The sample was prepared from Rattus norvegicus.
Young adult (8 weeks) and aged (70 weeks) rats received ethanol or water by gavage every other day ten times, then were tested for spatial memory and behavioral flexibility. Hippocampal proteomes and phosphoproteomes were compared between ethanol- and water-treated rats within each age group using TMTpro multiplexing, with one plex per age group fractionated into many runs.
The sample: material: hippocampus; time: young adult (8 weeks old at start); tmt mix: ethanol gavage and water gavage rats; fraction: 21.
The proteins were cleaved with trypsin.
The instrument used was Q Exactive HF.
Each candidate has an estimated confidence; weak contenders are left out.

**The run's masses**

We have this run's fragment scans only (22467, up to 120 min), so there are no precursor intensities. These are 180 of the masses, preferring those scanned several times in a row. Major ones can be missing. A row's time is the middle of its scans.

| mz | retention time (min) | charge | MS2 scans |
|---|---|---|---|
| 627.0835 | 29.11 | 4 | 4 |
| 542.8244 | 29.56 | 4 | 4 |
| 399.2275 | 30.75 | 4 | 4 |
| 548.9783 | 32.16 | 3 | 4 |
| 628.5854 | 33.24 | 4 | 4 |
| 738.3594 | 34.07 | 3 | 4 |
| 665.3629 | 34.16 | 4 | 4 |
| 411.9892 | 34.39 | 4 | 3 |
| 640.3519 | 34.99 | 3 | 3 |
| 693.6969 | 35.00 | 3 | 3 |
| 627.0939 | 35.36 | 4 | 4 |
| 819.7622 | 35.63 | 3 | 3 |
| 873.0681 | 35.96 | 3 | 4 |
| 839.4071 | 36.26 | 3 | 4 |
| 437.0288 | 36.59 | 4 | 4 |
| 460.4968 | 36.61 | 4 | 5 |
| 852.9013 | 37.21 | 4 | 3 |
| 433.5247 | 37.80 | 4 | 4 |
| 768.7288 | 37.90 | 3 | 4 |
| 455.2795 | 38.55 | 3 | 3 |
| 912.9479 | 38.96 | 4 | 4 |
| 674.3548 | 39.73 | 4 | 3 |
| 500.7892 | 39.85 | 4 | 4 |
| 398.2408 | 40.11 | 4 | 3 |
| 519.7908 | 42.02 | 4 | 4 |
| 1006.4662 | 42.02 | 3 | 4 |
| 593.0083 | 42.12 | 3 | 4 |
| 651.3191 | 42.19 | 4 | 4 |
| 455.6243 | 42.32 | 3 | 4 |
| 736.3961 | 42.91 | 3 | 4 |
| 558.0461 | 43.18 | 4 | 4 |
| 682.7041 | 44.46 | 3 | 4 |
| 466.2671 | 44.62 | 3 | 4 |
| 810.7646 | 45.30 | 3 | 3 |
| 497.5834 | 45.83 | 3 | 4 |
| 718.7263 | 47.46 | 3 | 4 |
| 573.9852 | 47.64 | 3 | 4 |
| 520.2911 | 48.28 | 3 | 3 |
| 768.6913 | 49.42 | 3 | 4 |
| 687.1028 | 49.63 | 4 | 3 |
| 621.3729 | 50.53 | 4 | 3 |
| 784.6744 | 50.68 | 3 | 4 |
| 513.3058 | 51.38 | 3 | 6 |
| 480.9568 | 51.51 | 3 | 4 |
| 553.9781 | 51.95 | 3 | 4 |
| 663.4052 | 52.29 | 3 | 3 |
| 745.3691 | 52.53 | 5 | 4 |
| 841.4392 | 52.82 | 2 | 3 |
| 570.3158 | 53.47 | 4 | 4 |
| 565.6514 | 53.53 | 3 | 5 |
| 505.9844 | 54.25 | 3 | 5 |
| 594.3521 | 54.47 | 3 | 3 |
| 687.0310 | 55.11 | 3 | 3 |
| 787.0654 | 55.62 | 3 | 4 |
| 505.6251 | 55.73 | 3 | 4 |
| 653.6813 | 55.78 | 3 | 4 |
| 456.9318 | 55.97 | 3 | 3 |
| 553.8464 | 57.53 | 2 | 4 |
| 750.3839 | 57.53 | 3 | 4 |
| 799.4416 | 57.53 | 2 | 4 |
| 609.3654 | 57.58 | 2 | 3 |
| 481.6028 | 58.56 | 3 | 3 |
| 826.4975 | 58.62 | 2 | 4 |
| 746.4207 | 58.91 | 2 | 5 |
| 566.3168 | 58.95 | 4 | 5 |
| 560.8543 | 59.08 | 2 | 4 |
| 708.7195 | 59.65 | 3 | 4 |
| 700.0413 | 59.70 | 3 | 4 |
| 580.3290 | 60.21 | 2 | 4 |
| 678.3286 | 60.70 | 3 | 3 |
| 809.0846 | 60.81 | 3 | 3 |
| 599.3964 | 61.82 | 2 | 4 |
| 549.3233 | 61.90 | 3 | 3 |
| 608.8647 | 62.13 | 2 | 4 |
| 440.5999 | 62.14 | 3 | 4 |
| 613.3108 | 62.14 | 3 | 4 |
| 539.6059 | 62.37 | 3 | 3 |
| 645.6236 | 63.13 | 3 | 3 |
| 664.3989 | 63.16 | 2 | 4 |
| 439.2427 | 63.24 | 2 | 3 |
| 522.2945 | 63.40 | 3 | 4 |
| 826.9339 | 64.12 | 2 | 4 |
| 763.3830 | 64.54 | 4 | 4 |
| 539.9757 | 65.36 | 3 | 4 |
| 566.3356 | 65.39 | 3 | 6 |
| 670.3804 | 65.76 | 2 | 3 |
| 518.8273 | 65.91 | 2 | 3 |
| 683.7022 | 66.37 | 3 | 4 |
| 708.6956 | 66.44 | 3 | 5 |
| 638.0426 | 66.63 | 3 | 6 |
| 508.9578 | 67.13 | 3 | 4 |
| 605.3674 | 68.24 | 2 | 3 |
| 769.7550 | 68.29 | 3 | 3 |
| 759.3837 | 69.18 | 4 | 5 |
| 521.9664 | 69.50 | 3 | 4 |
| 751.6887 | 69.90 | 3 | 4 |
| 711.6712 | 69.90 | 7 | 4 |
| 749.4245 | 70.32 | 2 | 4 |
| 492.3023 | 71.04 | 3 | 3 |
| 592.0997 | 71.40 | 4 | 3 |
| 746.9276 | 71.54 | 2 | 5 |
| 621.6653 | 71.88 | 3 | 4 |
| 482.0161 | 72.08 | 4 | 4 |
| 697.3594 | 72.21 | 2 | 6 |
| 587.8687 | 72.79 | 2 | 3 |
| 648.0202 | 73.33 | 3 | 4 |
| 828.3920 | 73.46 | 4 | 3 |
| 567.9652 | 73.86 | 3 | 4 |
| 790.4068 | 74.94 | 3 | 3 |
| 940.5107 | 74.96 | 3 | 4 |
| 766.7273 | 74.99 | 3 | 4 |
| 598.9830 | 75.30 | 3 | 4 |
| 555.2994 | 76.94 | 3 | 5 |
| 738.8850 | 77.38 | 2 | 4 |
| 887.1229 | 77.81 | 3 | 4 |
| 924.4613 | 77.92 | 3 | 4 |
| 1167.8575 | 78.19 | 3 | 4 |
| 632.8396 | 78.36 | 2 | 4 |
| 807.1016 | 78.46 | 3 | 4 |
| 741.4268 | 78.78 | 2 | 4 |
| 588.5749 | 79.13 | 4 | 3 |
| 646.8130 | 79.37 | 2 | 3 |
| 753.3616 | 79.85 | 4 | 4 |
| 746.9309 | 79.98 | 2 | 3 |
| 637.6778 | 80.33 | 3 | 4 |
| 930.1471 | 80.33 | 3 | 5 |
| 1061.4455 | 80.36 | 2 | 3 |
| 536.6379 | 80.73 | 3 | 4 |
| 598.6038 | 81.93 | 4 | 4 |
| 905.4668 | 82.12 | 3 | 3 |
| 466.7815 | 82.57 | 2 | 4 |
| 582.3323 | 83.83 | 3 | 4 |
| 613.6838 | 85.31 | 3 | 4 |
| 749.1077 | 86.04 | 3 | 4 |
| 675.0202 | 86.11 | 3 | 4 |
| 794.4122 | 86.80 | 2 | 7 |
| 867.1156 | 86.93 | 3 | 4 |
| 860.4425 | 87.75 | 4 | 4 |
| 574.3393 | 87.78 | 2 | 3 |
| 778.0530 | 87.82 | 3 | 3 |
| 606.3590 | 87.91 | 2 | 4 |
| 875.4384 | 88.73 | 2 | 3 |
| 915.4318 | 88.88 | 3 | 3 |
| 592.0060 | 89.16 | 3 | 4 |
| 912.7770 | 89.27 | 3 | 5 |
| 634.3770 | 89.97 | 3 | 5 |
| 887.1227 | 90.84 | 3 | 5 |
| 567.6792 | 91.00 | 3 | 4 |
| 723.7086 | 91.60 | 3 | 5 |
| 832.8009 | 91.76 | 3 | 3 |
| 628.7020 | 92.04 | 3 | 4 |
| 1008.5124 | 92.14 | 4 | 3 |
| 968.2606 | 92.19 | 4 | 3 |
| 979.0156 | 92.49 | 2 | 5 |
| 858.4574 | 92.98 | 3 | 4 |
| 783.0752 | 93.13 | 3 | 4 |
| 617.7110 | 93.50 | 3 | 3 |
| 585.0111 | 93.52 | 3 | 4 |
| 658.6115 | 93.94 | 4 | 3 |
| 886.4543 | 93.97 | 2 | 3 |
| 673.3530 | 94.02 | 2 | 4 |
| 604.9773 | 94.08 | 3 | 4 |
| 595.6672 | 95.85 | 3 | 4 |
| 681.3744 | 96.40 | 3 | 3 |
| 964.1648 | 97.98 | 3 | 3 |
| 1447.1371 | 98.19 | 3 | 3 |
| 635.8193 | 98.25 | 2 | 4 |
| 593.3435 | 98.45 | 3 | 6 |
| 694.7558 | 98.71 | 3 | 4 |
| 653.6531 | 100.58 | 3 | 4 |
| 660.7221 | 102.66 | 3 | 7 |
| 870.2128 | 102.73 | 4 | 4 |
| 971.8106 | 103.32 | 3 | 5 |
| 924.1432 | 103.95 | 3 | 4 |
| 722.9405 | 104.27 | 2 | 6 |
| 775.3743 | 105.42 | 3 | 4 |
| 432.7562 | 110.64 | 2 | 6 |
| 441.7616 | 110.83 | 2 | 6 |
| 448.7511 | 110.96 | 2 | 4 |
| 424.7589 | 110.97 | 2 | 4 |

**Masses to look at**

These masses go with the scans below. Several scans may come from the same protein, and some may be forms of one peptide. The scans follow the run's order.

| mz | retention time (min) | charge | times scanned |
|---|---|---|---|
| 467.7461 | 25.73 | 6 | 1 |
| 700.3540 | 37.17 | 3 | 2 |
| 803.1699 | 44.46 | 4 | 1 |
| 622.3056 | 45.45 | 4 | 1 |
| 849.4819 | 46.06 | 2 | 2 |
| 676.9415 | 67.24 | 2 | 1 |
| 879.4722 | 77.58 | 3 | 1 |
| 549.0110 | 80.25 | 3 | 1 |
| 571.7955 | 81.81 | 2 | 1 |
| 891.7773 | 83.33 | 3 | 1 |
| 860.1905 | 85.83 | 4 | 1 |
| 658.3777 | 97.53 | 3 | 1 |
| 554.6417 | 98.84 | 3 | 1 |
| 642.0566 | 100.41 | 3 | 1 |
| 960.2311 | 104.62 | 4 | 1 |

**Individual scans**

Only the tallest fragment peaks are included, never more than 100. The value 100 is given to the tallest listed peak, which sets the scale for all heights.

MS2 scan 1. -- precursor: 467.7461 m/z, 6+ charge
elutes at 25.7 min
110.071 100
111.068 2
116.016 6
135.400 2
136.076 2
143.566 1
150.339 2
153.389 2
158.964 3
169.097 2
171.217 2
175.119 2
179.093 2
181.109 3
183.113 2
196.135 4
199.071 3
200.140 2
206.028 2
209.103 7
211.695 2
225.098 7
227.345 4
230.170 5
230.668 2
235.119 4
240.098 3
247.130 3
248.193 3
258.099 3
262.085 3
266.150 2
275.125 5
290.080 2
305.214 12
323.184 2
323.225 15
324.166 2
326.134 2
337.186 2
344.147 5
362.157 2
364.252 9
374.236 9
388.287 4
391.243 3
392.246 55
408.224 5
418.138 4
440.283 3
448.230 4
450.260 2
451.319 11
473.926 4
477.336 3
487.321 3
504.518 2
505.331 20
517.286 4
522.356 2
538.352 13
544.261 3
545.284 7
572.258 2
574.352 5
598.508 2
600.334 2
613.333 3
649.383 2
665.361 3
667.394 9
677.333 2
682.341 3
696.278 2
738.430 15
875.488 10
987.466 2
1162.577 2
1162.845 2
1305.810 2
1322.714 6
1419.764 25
Fragment ions: H immonium = 110.071, PA internal = 169.097, AH-CO internal = 181.109, AH internal = 209.103, SH internal = 225.098, HP internal = 235.119, HH-CO internal = 247.130, C(+57.02)E-CO internal = 262.085, PPA internal = 266.150, HH internal = 275.125, C(+57.02)E internal = 290.080, cleaved tag = 305.214, VSH internal = 324.166, PPAA internal = 337.186, SHH-H2O internal = 344.147, SHH internal = 362.157, a_1 = 364.252, b_1 = 392.246, PPAAA internal = 408.224, C(+57.02)EQ internal = 418.138, PAAAH internal = 448.230, y_1 = 451.319, y_11+++ = 473.926, a_2 = 477.336, b_2-H2O = 487.321, b_2 = 505.331, y_2 = 538.352, PPAAAH internal = 545.284, y_9++ = 613.333, y_3-H2O = 649.383, b_3 = 665.361, y_3 = 667.394, y_4 = 738.430, y_5 = 875.488, y_10 = 1322.714, y_11 = 1419.764
Candidate: (+304.21)-SLC(+57.02)EQVSHHPPAAAHHAESK(+304.21) (secure, 99%)
Source protein: Oxysterol-binding protein (Osbp, D4A9D8)

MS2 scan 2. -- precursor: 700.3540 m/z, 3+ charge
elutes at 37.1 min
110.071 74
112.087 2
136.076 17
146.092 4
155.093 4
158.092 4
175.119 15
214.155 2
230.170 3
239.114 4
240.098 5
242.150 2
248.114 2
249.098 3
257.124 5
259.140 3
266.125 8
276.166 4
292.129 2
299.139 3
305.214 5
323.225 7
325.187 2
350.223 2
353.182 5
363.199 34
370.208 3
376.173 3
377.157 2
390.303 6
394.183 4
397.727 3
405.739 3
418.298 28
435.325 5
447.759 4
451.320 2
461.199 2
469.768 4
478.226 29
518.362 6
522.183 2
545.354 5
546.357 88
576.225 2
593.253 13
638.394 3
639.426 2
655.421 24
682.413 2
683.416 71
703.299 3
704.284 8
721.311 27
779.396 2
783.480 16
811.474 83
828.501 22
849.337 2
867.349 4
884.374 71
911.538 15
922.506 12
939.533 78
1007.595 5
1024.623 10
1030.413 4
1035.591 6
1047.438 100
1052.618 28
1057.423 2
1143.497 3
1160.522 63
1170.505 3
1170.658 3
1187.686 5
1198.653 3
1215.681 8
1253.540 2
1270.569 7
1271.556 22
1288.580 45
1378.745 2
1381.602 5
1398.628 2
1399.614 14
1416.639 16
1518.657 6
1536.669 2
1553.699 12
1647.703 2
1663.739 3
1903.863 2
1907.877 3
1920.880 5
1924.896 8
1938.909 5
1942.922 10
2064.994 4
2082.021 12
Fragment ions: H immonium = 110.071, R-NH3 immonium = 112.087, Y immonium = 136.076, y_1-NH3 = 158.092, y_1 = 175.119, QL-CO internal = 214.155, QL internal = 242.150, QQ internal = 257.124, y_2-NH3 = 259.140, QH internal = 266.125, y_2 = 276.166, YQ internal = 292.129, cleaved tag = 305.214, y_3 = 363.199, QQL internal = 370.208, a_1 = 390.303, QHQ internal = 394.183, b_4-NH3++ = 397.727, b_1 = 418.298, y_4-NH3 = 461.199, y_4 = 478.226, a_2 = 518.362, YQDD internal = 522.183, b_2 = 546.357, y_5-NH3 = 576.225, y_5 = 593.253, a_3 = 655.421, b_3 = 683.416, y_6-H2O = 703.299, y_6-NH3 = 704.284, y_6 = 721.311, a_4 = 783.480, b_4 = 811.474, y_7-NH3 = 867.349, y_7 = 884.374, a_5 = 911.538, b_5-NH3 = 922.506, b_5 = 939.533, a_6 = 1024.623, y_8-NH3 = 1030.413, b_6-NH3 = 1035.591, y_8 = 1047.438, b_6 = 1052.618, y_9-NH3 = 1143.497, y_9 = 1160.522, a_7 = 1187.686, b_7-NH3 = 1198.653, b_7 = 1215.681, y_10-H2O = 1270.569, y_10-NH3 = 1271.556, y_10 = 1288.580, b_8 = 1378.745, y_11-H2O = 1398.628, y_11-NH3 = 1399.614, y_11 = 1416.639, y_12-NH3 = 1536.669, y_12 = 1553.699, y_13-H2O = 1663.739
Candidate: (+304.21)-LQHQQLYYQDDSTR (secure, 99%)
Source protein: Plakophilin 4 (Pkp4, F1M2K6)

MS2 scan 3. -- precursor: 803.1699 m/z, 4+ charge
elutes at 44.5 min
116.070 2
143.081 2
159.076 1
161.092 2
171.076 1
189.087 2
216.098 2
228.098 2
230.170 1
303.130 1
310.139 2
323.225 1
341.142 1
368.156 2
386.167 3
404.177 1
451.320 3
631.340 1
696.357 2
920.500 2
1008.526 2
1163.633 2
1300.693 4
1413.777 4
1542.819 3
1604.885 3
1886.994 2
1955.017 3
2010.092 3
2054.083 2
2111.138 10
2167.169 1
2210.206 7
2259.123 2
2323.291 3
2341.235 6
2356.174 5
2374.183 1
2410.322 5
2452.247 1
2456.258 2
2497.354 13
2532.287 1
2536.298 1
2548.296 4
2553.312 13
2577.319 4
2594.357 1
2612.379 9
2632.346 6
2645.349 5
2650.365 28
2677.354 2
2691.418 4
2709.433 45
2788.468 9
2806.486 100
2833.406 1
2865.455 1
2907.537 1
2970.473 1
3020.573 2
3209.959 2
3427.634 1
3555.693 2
Fragment ions: y_1 = 451.320, y_5 = 920.500, y_7 = 1163.633, y_8 = 1300.693, y_9 = 1413.777, y_10 = 1542.819
Candidate: (+304.21)-STGGTPPDSSLVTYELHSRPEQDK(+304.21) (probable, 90%)
Source protein: Dynactin subunit 2 (Dctn2, Q6AYH5)

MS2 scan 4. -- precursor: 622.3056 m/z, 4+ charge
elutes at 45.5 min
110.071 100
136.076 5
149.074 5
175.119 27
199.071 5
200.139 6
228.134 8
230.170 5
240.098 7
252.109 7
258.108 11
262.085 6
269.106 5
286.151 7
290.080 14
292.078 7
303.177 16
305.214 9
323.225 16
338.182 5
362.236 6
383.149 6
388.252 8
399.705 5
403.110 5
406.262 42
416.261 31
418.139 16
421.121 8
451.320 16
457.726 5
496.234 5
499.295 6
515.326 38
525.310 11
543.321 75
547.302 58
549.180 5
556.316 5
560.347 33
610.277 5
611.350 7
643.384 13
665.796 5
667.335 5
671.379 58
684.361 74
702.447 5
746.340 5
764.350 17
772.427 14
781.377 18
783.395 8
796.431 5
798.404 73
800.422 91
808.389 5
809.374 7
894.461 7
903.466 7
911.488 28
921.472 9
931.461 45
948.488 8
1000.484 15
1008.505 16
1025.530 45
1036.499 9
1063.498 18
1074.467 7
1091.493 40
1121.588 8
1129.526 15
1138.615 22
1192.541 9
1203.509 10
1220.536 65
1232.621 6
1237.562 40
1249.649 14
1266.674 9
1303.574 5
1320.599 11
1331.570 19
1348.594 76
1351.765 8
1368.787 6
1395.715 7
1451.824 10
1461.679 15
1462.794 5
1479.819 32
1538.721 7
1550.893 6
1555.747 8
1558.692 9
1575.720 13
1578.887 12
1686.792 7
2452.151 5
Fragment ions: H immonium = 110.071, y_1 = 175.119, LN-CO internal = 200.139, LN internal = 228.134, QE-H2O internal = 240.098, NH internal = 252.109, QE internal = 258.108, C(+57.02)E-CO internal = 262.085, HM internal = 269.106, y_2-NH3 = 286.151, C(+57.02)E internal = 290.080, MC(+57.02) internal = 292.078, y_2 = 303.177, cleaved tag = 305.214, NHM internal = 383.149, y_6++ = 399.705, EMC(+57.02)-H2O internal = 403.110, b_1 = 406.262, y_3 = 416.261, C(+57.02)EQ internal = 418.139, EMC(+57.02) internal = 421.121, b_5-NH3++ = 457.726, INHM internal = 496.234, a_2 = 515.326, b_2-H2O = 525.310, b_2 = 543.321, y_4 = 547.302, QEMC(+57.02) internal = 549.180, a_3 = 643.384, b_8-H2O++ = 665.796, y_5-NH3 = 667.335, b_3 = 671.379, y_5 = 684.361, a_4 = 772.427, y_6-NH3 = 781.377, b_4-NH3 = 783.395, y_6 = 798.404, b_4 = 800.422, y_7-NH3 = 894.461, a_5 = 903.466, y_7 = 911.488, b_5 = 931.461, y_8-NH3 = 1008.505, y_8 = 1025.530, a_6 = 1063.498, b_6-NH3 = 1074.467, b_6 = 1091.493, y_9-NH3 = 1121.588, y_9 = 1138.615, a_7 = 1192.541, b_7-NH3 = 1203.509, b_7 = 1220.536, y_10-NH3 = 1249.649, y_10 = 1266.674, a_8 = 1320.599, b_8-NH3 = 1331.570, b_8 = 1348.594, y_11 = 1395.715, b_9 = 1461.679, y_12-NH3 = 1538.721, y_12 = 1555.747, b_10-NH3 = 1558.692, b_10 = 1575.720, y_13 = 1686.792
Candidate: (+304.21)-THQEMC(+57.02)EQLNINHMIQR (secure, 99%)
Source protein: Ubiquitin conjugation factor E4 A (Ube4a, Q6P7A2)

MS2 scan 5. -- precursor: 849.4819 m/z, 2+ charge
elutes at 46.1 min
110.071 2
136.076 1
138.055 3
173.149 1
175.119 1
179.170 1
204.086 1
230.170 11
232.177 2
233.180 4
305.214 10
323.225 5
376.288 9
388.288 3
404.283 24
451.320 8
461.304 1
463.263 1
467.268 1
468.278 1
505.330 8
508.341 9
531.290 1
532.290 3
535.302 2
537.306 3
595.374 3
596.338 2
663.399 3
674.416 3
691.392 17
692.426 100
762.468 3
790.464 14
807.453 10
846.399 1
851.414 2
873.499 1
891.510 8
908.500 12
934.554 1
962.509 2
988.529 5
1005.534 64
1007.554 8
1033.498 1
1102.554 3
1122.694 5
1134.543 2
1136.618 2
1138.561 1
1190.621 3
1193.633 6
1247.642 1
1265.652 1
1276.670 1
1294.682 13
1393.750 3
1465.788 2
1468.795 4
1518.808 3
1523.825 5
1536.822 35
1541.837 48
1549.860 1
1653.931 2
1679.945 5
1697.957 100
Fragment ions: cleaved tag = 305.214, a_1 = 376.288, b_1 = 404.283, y_1 = 451.320, b_2 = 505.330, y_2 = 508.341, y_3 = 595.374, a_4 = 663.399, y_4-H2O = 674.416, b_4 = 691.392, y_4 = 692.426, a_5 = 762.468, b_5 = 790.464, y_5 = 807.453, b_6-H2O = 873.499, b_6 = 891.510, y_6 = 908.500, b_7-H2O = 988.529, y_8 = 1136.618, b_9 = 1190.621, y_9 = 1193.633, b_10 = 1247.642, y_10-H2O = 1276.670, y_10 = 1294.682, parent = 1697.957
Candidate: (+304.21)-VTGEVTDPSGK(+304.21) (secure, 99%)
Source protein: Oxysterol-binding protein (Osbp, D4A9D8)

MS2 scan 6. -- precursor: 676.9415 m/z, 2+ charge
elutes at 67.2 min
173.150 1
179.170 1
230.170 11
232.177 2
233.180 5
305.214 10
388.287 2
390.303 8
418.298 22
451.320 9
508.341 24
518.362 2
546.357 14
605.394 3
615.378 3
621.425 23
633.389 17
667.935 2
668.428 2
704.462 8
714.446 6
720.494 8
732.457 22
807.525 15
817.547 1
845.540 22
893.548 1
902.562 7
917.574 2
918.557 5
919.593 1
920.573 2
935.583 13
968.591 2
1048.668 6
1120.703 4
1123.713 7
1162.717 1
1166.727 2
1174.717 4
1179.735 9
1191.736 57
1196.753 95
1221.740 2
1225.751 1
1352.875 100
Fragment ions: cleaved tag = 305.214, a_1 = 390.303, b_1 = 418.298, y_1 = 451.320, y_2 = 508.341, a_2 = 518.362, b_2 = 546.357, a_3 = 605.394, b_3-H2O = 615.378, y_3 = 621.425, b_3 = 633.389, parent-H2O++ = 667.935, parent-NH3++ = 668.428, a_4 = 704.462, b_4-H2O = 714.446, y_4 = 720.494, b_4 = 732.457, y_5 = 807.525, a_5 = 817.547, b_5 = 845.540, b_6 = 902.562, y_6-H2O = 917.574, y_6-NH3 = 918.557, y_6 = 935.583, parent = 1352.875
Candidate: (+304.21)-LQSVLGK(+304.21) (secure, 99%)
Source protein: Dynactin subunit 2 (Dctn2, Q6AYH5)

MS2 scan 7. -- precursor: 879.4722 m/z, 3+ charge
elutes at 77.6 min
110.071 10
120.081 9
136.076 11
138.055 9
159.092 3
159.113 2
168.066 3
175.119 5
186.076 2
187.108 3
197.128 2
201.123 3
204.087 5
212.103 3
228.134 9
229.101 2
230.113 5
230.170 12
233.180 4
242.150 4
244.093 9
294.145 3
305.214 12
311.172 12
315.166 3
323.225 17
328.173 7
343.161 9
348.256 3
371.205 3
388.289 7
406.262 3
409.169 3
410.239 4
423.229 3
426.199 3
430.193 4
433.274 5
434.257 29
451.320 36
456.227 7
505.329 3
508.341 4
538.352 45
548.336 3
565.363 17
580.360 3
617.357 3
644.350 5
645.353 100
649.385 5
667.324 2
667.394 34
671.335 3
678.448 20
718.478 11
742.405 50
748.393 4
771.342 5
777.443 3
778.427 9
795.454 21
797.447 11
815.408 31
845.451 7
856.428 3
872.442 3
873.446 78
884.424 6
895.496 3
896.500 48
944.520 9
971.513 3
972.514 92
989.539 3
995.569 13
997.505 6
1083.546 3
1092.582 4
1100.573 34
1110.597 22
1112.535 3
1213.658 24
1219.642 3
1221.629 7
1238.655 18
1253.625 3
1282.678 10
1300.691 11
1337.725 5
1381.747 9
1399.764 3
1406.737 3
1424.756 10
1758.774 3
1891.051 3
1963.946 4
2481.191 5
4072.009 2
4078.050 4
Fragment ions: none
Candidate: no peptide assigned

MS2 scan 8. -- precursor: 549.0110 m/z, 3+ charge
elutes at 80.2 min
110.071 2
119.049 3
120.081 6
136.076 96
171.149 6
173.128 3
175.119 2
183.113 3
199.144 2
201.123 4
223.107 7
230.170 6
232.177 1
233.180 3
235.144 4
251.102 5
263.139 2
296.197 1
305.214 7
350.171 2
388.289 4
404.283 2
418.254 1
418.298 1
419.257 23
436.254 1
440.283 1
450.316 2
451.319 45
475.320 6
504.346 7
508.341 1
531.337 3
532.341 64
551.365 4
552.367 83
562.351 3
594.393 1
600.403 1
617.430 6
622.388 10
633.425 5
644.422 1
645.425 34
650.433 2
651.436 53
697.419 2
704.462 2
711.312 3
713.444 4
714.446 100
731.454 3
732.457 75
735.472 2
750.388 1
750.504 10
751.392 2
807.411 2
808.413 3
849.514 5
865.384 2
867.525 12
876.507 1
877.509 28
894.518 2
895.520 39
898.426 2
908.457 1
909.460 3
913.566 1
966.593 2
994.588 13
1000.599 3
Fragment ions: Y immonium = 136.076, VV-CO internal = 171.149, IS-CO internal = 173.128, IS-H2O internal = 183.113, VV internal = 199.144, IS internal = 201.123, SY-CO internal = 223.107, YV-CO internal = 235.144, SY internal = 251.102, YV internal = 263.139, cleaved tag = 305.214, SYV internal = 350.171, b_1 = 419.257, y_1 = 451.319, a_2 = 504.346, b_2 = 532.341, y_2 = 552.367, a_3 = 617.430, y_3-H2O = 633.425, b_3 = 645.425, y_3 = 651.436, a_4 = 704.462, b_4-H2O = 714.446, b_4 = 732.457, y_4 = 750.504, a_5 = 867.525, b_5-H2O = 877.509, b_5 = 895.520, y_5 = 913.566, a_6 = 966.593, b_6 = 994.588, y_6 = 1000.599
Candidate: (+304.21)-NLISYVVTK(+304.21) (secure, 99%)
Source protein: LETM1 domain containing 1 (Letmd1, B0K026)

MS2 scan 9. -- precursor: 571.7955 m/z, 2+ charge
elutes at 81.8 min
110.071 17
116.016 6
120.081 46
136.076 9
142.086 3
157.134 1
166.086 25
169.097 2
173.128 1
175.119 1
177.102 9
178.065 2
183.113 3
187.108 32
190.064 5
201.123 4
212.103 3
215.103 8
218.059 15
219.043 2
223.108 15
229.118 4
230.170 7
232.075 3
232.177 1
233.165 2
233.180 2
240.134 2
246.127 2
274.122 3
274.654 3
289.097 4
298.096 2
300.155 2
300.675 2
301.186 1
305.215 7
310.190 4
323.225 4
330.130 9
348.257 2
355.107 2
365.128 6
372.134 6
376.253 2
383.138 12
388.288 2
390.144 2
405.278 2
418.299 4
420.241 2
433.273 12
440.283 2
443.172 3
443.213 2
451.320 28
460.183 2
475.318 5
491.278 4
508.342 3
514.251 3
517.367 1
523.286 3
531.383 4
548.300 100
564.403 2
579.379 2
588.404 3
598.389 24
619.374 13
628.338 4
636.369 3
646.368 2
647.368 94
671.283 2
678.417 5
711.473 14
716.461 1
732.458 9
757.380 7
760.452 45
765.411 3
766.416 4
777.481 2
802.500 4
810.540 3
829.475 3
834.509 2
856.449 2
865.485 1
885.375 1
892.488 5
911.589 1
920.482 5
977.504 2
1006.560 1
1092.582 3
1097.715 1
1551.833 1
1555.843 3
Fragment ions: F immonium = 120.081, y_1 = 166.086, DV-CO internal = 187.108, C(+57.02)G-CO internal = 190.064, DV internal = 215.103, C(+57.02)G internal = 218.059, y_2 = 223.108, LC(+57.02)-CO internal = 246.127, LC(+57.02) internal = 274.122, cleaved tag = 305.215, y_3-H2O = 365.128, y_3 = 383.138, a_1 = 405.278, b_1 = 433.273, b_2 = 548.300, a_3 = 619.374, b_3 = 647.368, a_4 = 732.458, b_4 = 760.452, a_5 = 892.488, b_5 = 920.482, b_6 = 977.504
Candidate: (+304.21)-QDVLC(+57.02)GF (secure, 98%)
Source protein: ADAM metallopeptidase domain 11 (Adam11, D4A6U1)

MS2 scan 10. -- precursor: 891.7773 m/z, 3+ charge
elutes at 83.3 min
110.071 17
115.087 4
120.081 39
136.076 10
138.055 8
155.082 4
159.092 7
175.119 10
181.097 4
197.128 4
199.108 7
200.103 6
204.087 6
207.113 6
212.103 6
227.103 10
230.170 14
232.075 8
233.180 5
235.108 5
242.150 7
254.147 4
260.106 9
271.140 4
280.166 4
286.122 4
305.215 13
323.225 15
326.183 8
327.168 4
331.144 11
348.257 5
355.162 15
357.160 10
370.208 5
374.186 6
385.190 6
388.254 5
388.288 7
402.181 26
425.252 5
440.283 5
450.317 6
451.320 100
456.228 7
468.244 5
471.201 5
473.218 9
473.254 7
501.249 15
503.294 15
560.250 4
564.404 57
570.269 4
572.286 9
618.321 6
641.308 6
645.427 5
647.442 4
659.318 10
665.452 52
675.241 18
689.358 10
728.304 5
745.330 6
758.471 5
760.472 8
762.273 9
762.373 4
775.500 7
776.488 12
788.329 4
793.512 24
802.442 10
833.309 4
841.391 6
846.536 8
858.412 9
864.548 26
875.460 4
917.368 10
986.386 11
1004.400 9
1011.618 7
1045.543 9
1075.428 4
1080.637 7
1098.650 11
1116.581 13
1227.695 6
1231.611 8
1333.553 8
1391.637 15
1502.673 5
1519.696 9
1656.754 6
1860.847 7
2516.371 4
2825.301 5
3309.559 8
Fragment ions: F immonium = 120.081, PT-H2O internal = 181.097, PT internal = 199.108, AQ internal = 200.103, SF-CO internal = 207.113, SF internal = 235.108, AAV internal = 242.150, b_3 = 260.106, cleaved tag = 305.215, b_4 = 331.144, a_5 = 374.186, y_4-H2O++ = 388.254, b_5 = 402.181, y_1 = 451.320, a_6 = 473.254, b_6 = 501.249, y_2 = 564.404, b_7 = 572.286, b_8-H2O = 641.308, y_3-H2O = 647.442, b_8 = 659.318, y_3 = 665.452, PTSNC(+57.02)D internal = 675.241, y_4-H2O = 775.500, y_4-NH3 = 776.488, y_4 = 793.512, y_5-H2O = 846.536, y_5 = 864.548, y_6 = 1011.618, y_7-H2O = 1080.637, y_7 = 1098.650, y_8 = 1227.695, b_14 = 1333.553
Candidate: AGMAAVASPTSNC(+57.02)DLESFAQTLK(+304.21) (secure, 99%)
Source protein: Arachidonate--CoA ligase (Slc27a4, A6JTS4)

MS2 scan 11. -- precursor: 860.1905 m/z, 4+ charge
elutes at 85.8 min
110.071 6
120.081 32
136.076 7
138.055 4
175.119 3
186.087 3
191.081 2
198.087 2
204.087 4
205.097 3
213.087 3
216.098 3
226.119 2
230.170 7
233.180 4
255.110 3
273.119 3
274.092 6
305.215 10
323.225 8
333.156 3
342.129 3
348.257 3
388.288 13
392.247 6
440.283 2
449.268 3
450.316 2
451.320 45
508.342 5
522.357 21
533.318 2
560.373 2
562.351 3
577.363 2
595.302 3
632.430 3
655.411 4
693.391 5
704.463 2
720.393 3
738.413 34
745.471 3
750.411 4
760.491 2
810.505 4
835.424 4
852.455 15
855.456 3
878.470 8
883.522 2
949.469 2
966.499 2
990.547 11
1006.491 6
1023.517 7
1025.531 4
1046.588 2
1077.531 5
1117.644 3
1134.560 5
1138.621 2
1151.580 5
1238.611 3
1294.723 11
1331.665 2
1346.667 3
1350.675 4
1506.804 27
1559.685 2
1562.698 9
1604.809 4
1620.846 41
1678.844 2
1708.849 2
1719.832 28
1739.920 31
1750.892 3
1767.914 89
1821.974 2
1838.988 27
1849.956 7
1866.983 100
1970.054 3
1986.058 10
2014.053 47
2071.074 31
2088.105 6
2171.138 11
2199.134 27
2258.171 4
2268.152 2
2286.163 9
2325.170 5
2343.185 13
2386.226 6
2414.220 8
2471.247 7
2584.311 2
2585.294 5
Fragment ions: none
Candidate: no confident match

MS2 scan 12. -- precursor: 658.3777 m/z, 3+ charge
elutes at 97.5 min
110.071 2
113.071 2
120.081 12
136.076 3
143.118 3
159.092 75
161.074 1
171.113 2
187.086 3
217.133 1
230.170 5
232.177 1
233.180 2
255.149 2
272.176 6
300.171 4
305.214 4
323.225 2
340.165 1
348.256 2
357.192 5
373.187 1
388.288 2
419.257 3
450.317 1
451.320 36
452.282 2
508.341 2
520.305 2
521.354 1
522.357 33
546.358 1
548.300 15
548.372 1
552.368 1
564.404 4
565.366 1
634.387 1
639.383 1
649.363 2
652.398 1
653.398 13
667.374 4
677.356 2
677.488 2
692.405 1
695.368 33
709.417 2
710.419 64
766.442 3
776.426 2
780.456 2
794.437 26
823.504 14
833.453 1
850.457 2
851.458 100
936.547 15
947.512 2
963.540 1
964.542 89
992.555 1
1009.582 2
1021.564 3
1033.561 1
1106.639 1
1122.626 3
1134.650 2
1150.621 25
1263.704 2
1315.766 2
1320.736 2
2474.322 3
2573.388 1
Fragment ions: F immonium = 120.081, GL-CO internal = 143.118, W immonium = 159.092, GL internal = 171.113, LW-CO internal = 272.176, LW internal = 300.171, cleaved tag = 305.214, GLW internal = 357.192, LGMA internal = 373.187, b_1 = 419.257, y_1 = 451.320, a_2 = 520.305, y_2 = 522.357, b_2 = 548.300, y_3 = 653.398, a_3 = 667.374, b_3-H2O = 677.356, y_4-H2O = 692.405, b_3 = 695.368, y_4 = 710.419, a_4 = 766.442, b_4-H2O = 776.426, b_4 = 794.437, y_5 = 823.504, b_5-H2O = 833.453, b_5 = 851.458, a_6 = 936.547, b_6-NH3 = 947.512, b_6 = 964.542, y_6-NH3 = 992.555, y_6 = 1009.582, a_7 = 1122.626, b_7 = 1150.621, b_8 = 1263.704, b_9 = 1320.736
Candidate: (+304.21)-NEFVGLWLGMAK(+304.21) (secure, 99%)
Source protein: Arachidonate--CoA ligase (Slc27a4, A6JTS4)

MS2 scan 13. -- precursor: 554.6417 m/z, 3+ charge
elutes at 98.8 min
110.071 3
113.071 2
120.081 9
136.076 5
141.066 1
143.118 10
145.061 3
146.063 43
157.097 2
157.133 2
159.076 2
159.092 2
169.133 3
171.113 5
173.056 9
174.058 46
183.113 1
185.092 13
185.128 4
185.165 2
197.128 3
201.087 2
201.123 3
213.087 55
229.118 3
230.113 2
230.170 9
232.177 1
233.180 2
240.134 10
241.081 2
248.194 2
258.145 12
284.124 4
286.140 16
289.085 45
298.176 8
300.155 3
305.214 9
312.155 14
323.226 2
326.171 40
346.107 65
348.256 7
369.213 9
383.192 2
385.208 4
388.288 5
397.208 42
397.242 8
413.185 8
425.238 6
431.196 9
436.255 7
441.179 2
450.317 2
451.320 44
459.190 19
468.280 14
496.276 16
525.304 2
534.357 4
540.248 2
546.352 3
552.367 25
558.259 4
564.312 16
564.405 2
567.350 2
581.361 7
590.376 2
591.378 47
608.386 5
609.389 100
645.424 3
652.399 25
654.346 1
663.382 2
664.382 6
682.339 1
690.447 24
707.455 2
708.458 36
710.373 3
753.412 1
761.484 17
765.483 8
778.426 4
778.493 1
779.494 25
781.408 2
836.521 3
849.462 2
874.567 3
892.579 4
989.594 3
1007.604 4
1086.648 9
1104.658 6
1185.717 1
Fragment ions: GT-H2O internal = 141.066, GI-CO internal = 143.118, DG-CO internal = 145.061, a_1 = 146.063, VG internal = 157.097, IA-CO internal = 157.133, GT internal = 159.076, VP-CO internal = 169.133, GI internal = 171.113, DG internal = 173.056, b_1 = 174.058, PD-CO internal = 185.092, IA internal = 185.128, VP internal = 197.128, DI-CO internal = 201.123, PD internal = 213.087, DI internal = 229.118, VGT-H2O internal = 240.134, VGT internal = 258.145, DGI internal = 286.140, b_2 = 289.085, DIA internal = 300.155, cleaved tag = 305.214, VPD internal = 312.155, PDI internal = 326.171, b_3 = 346.107, DGIV internal = 385.208, PDIA internal = 397.208, IVPD internal = 425.238, a_4 = 431.196, b_4-H2O = 441.179, y_1 = 451.320, b_4 = 459.190, PDIAV internal = 496.276, y_2-H2O = 534.357, b_5-H2O = 540.248, y_2 = 552.367, b_5 = 558.259, y_3-H2O = 591.378, y_3 = 609.389, y_4-H2O = 690.447, y_4 = 708.458, y_5-H2O = 761.484, y_5 = 779.494, y_6-H2O = 874.567, y_6 = 892.579, y_7-H2O = 989.594, y_7 = 1007.604, y_8-H2O = 1086.648, y_8 = 1104.658, y_9-H2O = 1185.717
Candidate: (+42.01)-MDGIVPDIAVGTK(+304.21) (secure, 99%)
Source protein: Polypyrimidine tract-binding protein 1 (Ptbp1, Q00438)

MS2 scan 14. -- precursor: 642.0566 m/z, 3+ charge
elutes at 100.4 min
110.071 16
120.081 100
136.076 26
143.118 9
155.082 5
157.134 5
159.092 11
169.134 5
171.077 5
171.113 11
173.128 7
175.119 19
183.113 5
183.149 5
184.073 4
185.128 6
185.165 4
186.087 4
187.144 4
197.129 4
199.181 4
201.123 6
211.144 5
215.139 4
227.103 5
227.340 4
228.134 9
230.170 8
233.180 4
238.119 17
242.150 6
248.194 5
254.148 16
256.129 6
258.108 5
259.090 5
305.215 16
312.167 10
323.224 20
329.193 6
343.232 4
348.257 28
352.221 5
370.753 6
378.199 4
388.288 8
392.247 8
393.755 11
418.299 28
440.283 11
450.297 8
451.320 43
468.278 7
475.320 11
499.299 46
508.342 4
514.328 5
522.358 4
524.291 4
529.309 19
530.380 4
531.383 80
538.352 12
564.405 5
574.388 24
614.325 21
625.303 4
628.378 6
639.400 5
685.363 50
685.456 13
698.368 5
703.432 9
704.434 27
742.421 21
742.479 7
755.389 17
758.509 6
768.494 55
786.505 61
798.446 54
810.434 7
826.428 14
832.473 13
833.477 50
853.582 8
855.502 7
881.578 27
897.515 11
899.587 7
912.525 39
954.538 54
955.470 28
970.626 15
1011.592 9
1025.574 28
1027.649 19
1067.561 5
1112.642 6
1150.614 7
Fragment ions: y_1 = 175.119, AGV internal = 228.134, PGT-H2O internal = 238.119, LAG internal = 242.150, PGT internal = 256.129, cleaved tag = 305.215, y_3-NH3 = 312.167, y_3 = 329.193, b_1 = 418.299, y_5 = 499.299, b_2 = 531.383, y_6 = 614.325, y_7 = 685.363, b_4 = 685.456, a_5 = 758.509, b_5-H2O = 768.494, b_5 = 786.505, y_8 = 798.446, b_6-H2O = 881.578, y_9 = 897.515, b_6 = 899.587, y_10 = 954.538, b_7 = 970.626, y_11 = 1025.574, b_8 = 1027.649
Candidate: (+304.21)-LLPGTLAGVLADGLGPR (secure, 99%)
Source protein: Major facilitator superfamily domain-containing protein 3 (Mfsd3, Q4V8E5)

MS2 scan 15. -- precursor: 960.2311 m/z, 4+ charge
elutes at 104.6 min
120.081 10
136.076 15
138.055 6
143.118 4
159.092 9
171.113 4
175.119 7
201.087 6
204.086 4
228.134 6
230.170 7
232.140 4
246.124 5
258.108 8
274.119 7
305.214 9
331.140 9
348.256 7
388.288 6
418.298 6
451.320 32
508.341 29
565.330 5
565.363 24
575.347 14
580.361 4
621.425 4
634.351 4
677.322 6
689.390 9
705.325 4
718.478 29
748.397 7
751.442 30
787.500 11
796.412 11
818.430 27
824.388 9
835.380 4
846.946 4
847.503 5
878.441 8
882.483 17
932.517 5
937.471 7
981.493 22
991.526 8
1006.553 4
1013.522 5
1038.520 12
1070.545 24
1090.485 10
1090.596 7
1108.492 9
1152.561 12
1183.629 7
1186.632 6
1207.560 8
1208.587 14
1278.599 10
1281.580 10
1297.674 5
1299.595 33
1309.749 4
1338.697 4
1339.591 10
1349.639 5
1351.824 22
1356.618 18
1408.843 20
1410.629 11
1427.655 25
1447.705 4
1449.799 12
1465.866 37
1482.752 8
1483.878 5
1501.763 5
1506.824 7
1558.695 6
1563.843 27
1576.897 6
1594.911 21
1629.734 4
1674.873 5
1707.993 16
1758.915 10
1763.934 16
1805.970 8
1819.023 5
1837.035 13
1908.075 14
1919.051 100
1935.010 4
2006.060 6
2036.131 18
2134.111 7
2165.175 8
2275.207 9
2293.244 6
Fragment ions: Y immonium = 136.076, W immonium = 159.092, cleaved tag = 305.214, y_1 = 451.320, y_2 = 565.363, b_4 = 575.347, b_5 = 689.390, y_3 = 751.442, b_6 = 818.430, y_4 = 882.483, b_7 = 981.493, y_5 = 1013.522, b_8 = 1038.520, y_6 = 1070.545, b_9 = 1152.561, y_7 = 1183.629, b_10-H2O = 1281.580, y_8 = 1297.674, b_10 = 1299.595, b_11-NH3 = 1339.591, b_11 = 1356.618, b_12-NH3 = 1410.629, b_12 = 1427.655, y_10 = 1482.752, b_13 = 1558.695, b_14 = 1629.734
Candidate: (+304.21)-GGGVNEYGNM(+15.99)GAMAVTLAQTLGQNLGMMWNK(+304.21) (secure, 99%)
Source protein: ADAM metallopeptidase domain 11 (Adam11, D4A6U1)

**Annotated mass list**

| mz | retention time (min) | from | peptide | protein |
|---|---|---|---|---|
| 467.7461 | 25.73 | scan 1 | (+304.21)-SLC(+57.02)EQVSHHPPAAAHHAESK(+304.21) | Osbp |
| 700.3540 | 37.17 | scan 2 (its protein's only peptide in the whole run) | (+304.21)-LQHQQLYYQDDSTR | Pkp4 (rests on one peptide) |
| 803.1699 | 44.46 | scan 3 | (+304.21)-STGGTPPDSSLVTYELHSRPEQDK(+304.21) | Dctn2 |
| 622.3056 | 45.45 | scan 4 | (+304.21)-THQEMC(+57.02)EQLNINHMIQR | Ube4a |
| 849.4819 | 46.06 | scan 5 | (+304.21)-VTGEVTDPSGK(+304.21) | Osbp |
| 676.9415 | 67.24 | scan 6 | (+304.21)-LQSVLGK(+304.21) | Dctn2 |
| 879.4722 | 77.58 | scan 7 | not assigned | - |
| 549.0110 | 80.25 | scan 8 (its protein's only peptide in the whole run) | (+304.21)-NLISYVVTK(+304.21) | Letmd1 (rests on one peptide) |
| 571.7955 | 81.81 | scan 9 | (+304.21)-QDVLC(+57.02)GF | Adam11 |
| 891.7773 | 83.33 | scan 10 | AGMAAVASPTSNC(+57.02)DLESFAQTLK(+304.21) | Slc27a4 |
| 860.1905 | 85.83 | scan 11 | not assigned | - |
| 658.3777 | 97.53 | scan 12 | (+304.21)-NEFVGLWLGMAK(+304.21) | Slc27a4 |
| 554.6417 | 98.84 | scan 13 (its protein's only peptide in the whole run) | (+42.01)-MDGIVPDIAVGTK(+304.21) | Ptbp1 (rests on one peptide) |
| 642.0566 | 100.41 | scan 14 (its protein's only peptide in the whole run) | (+304.21)-LLPGTLAGVLADGLGPR | Mfsd3 (rests on one peptide) |
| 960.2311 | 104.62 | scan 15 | (+304.21)-GGGVNEYGNM(+15.99)GAMAVTLAQTLGQNLGMMWNK(+304.21) | Adam11 |

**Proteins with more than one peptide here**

- Scans 1 and 5: 2 peptides of Oxysterol-binding protein (Osbp, D4A9D8). These scans cover residues 513-532 and 625-635 of its 805 residues.
- Scans 3 and 6: 2 peptides of Dynactin subunit 2 (Dctn2, Q6AYH5). These scans cover residues 195-218 and 284-290 of its 402 residues.
- Scans 9 and 15: 2 peptides of ADAM metallopeptidase domain 11 (Adam11, D4A6U1). These scans cover residues 319-349 and 559-565 of its 794 residues.
- Scans 10 and 12: 2 peptides of Arachidonate--CoA ligase (Slc27a4, A6JTS4). These scans cover residues 137-148 and 548-570 of its 643 residues.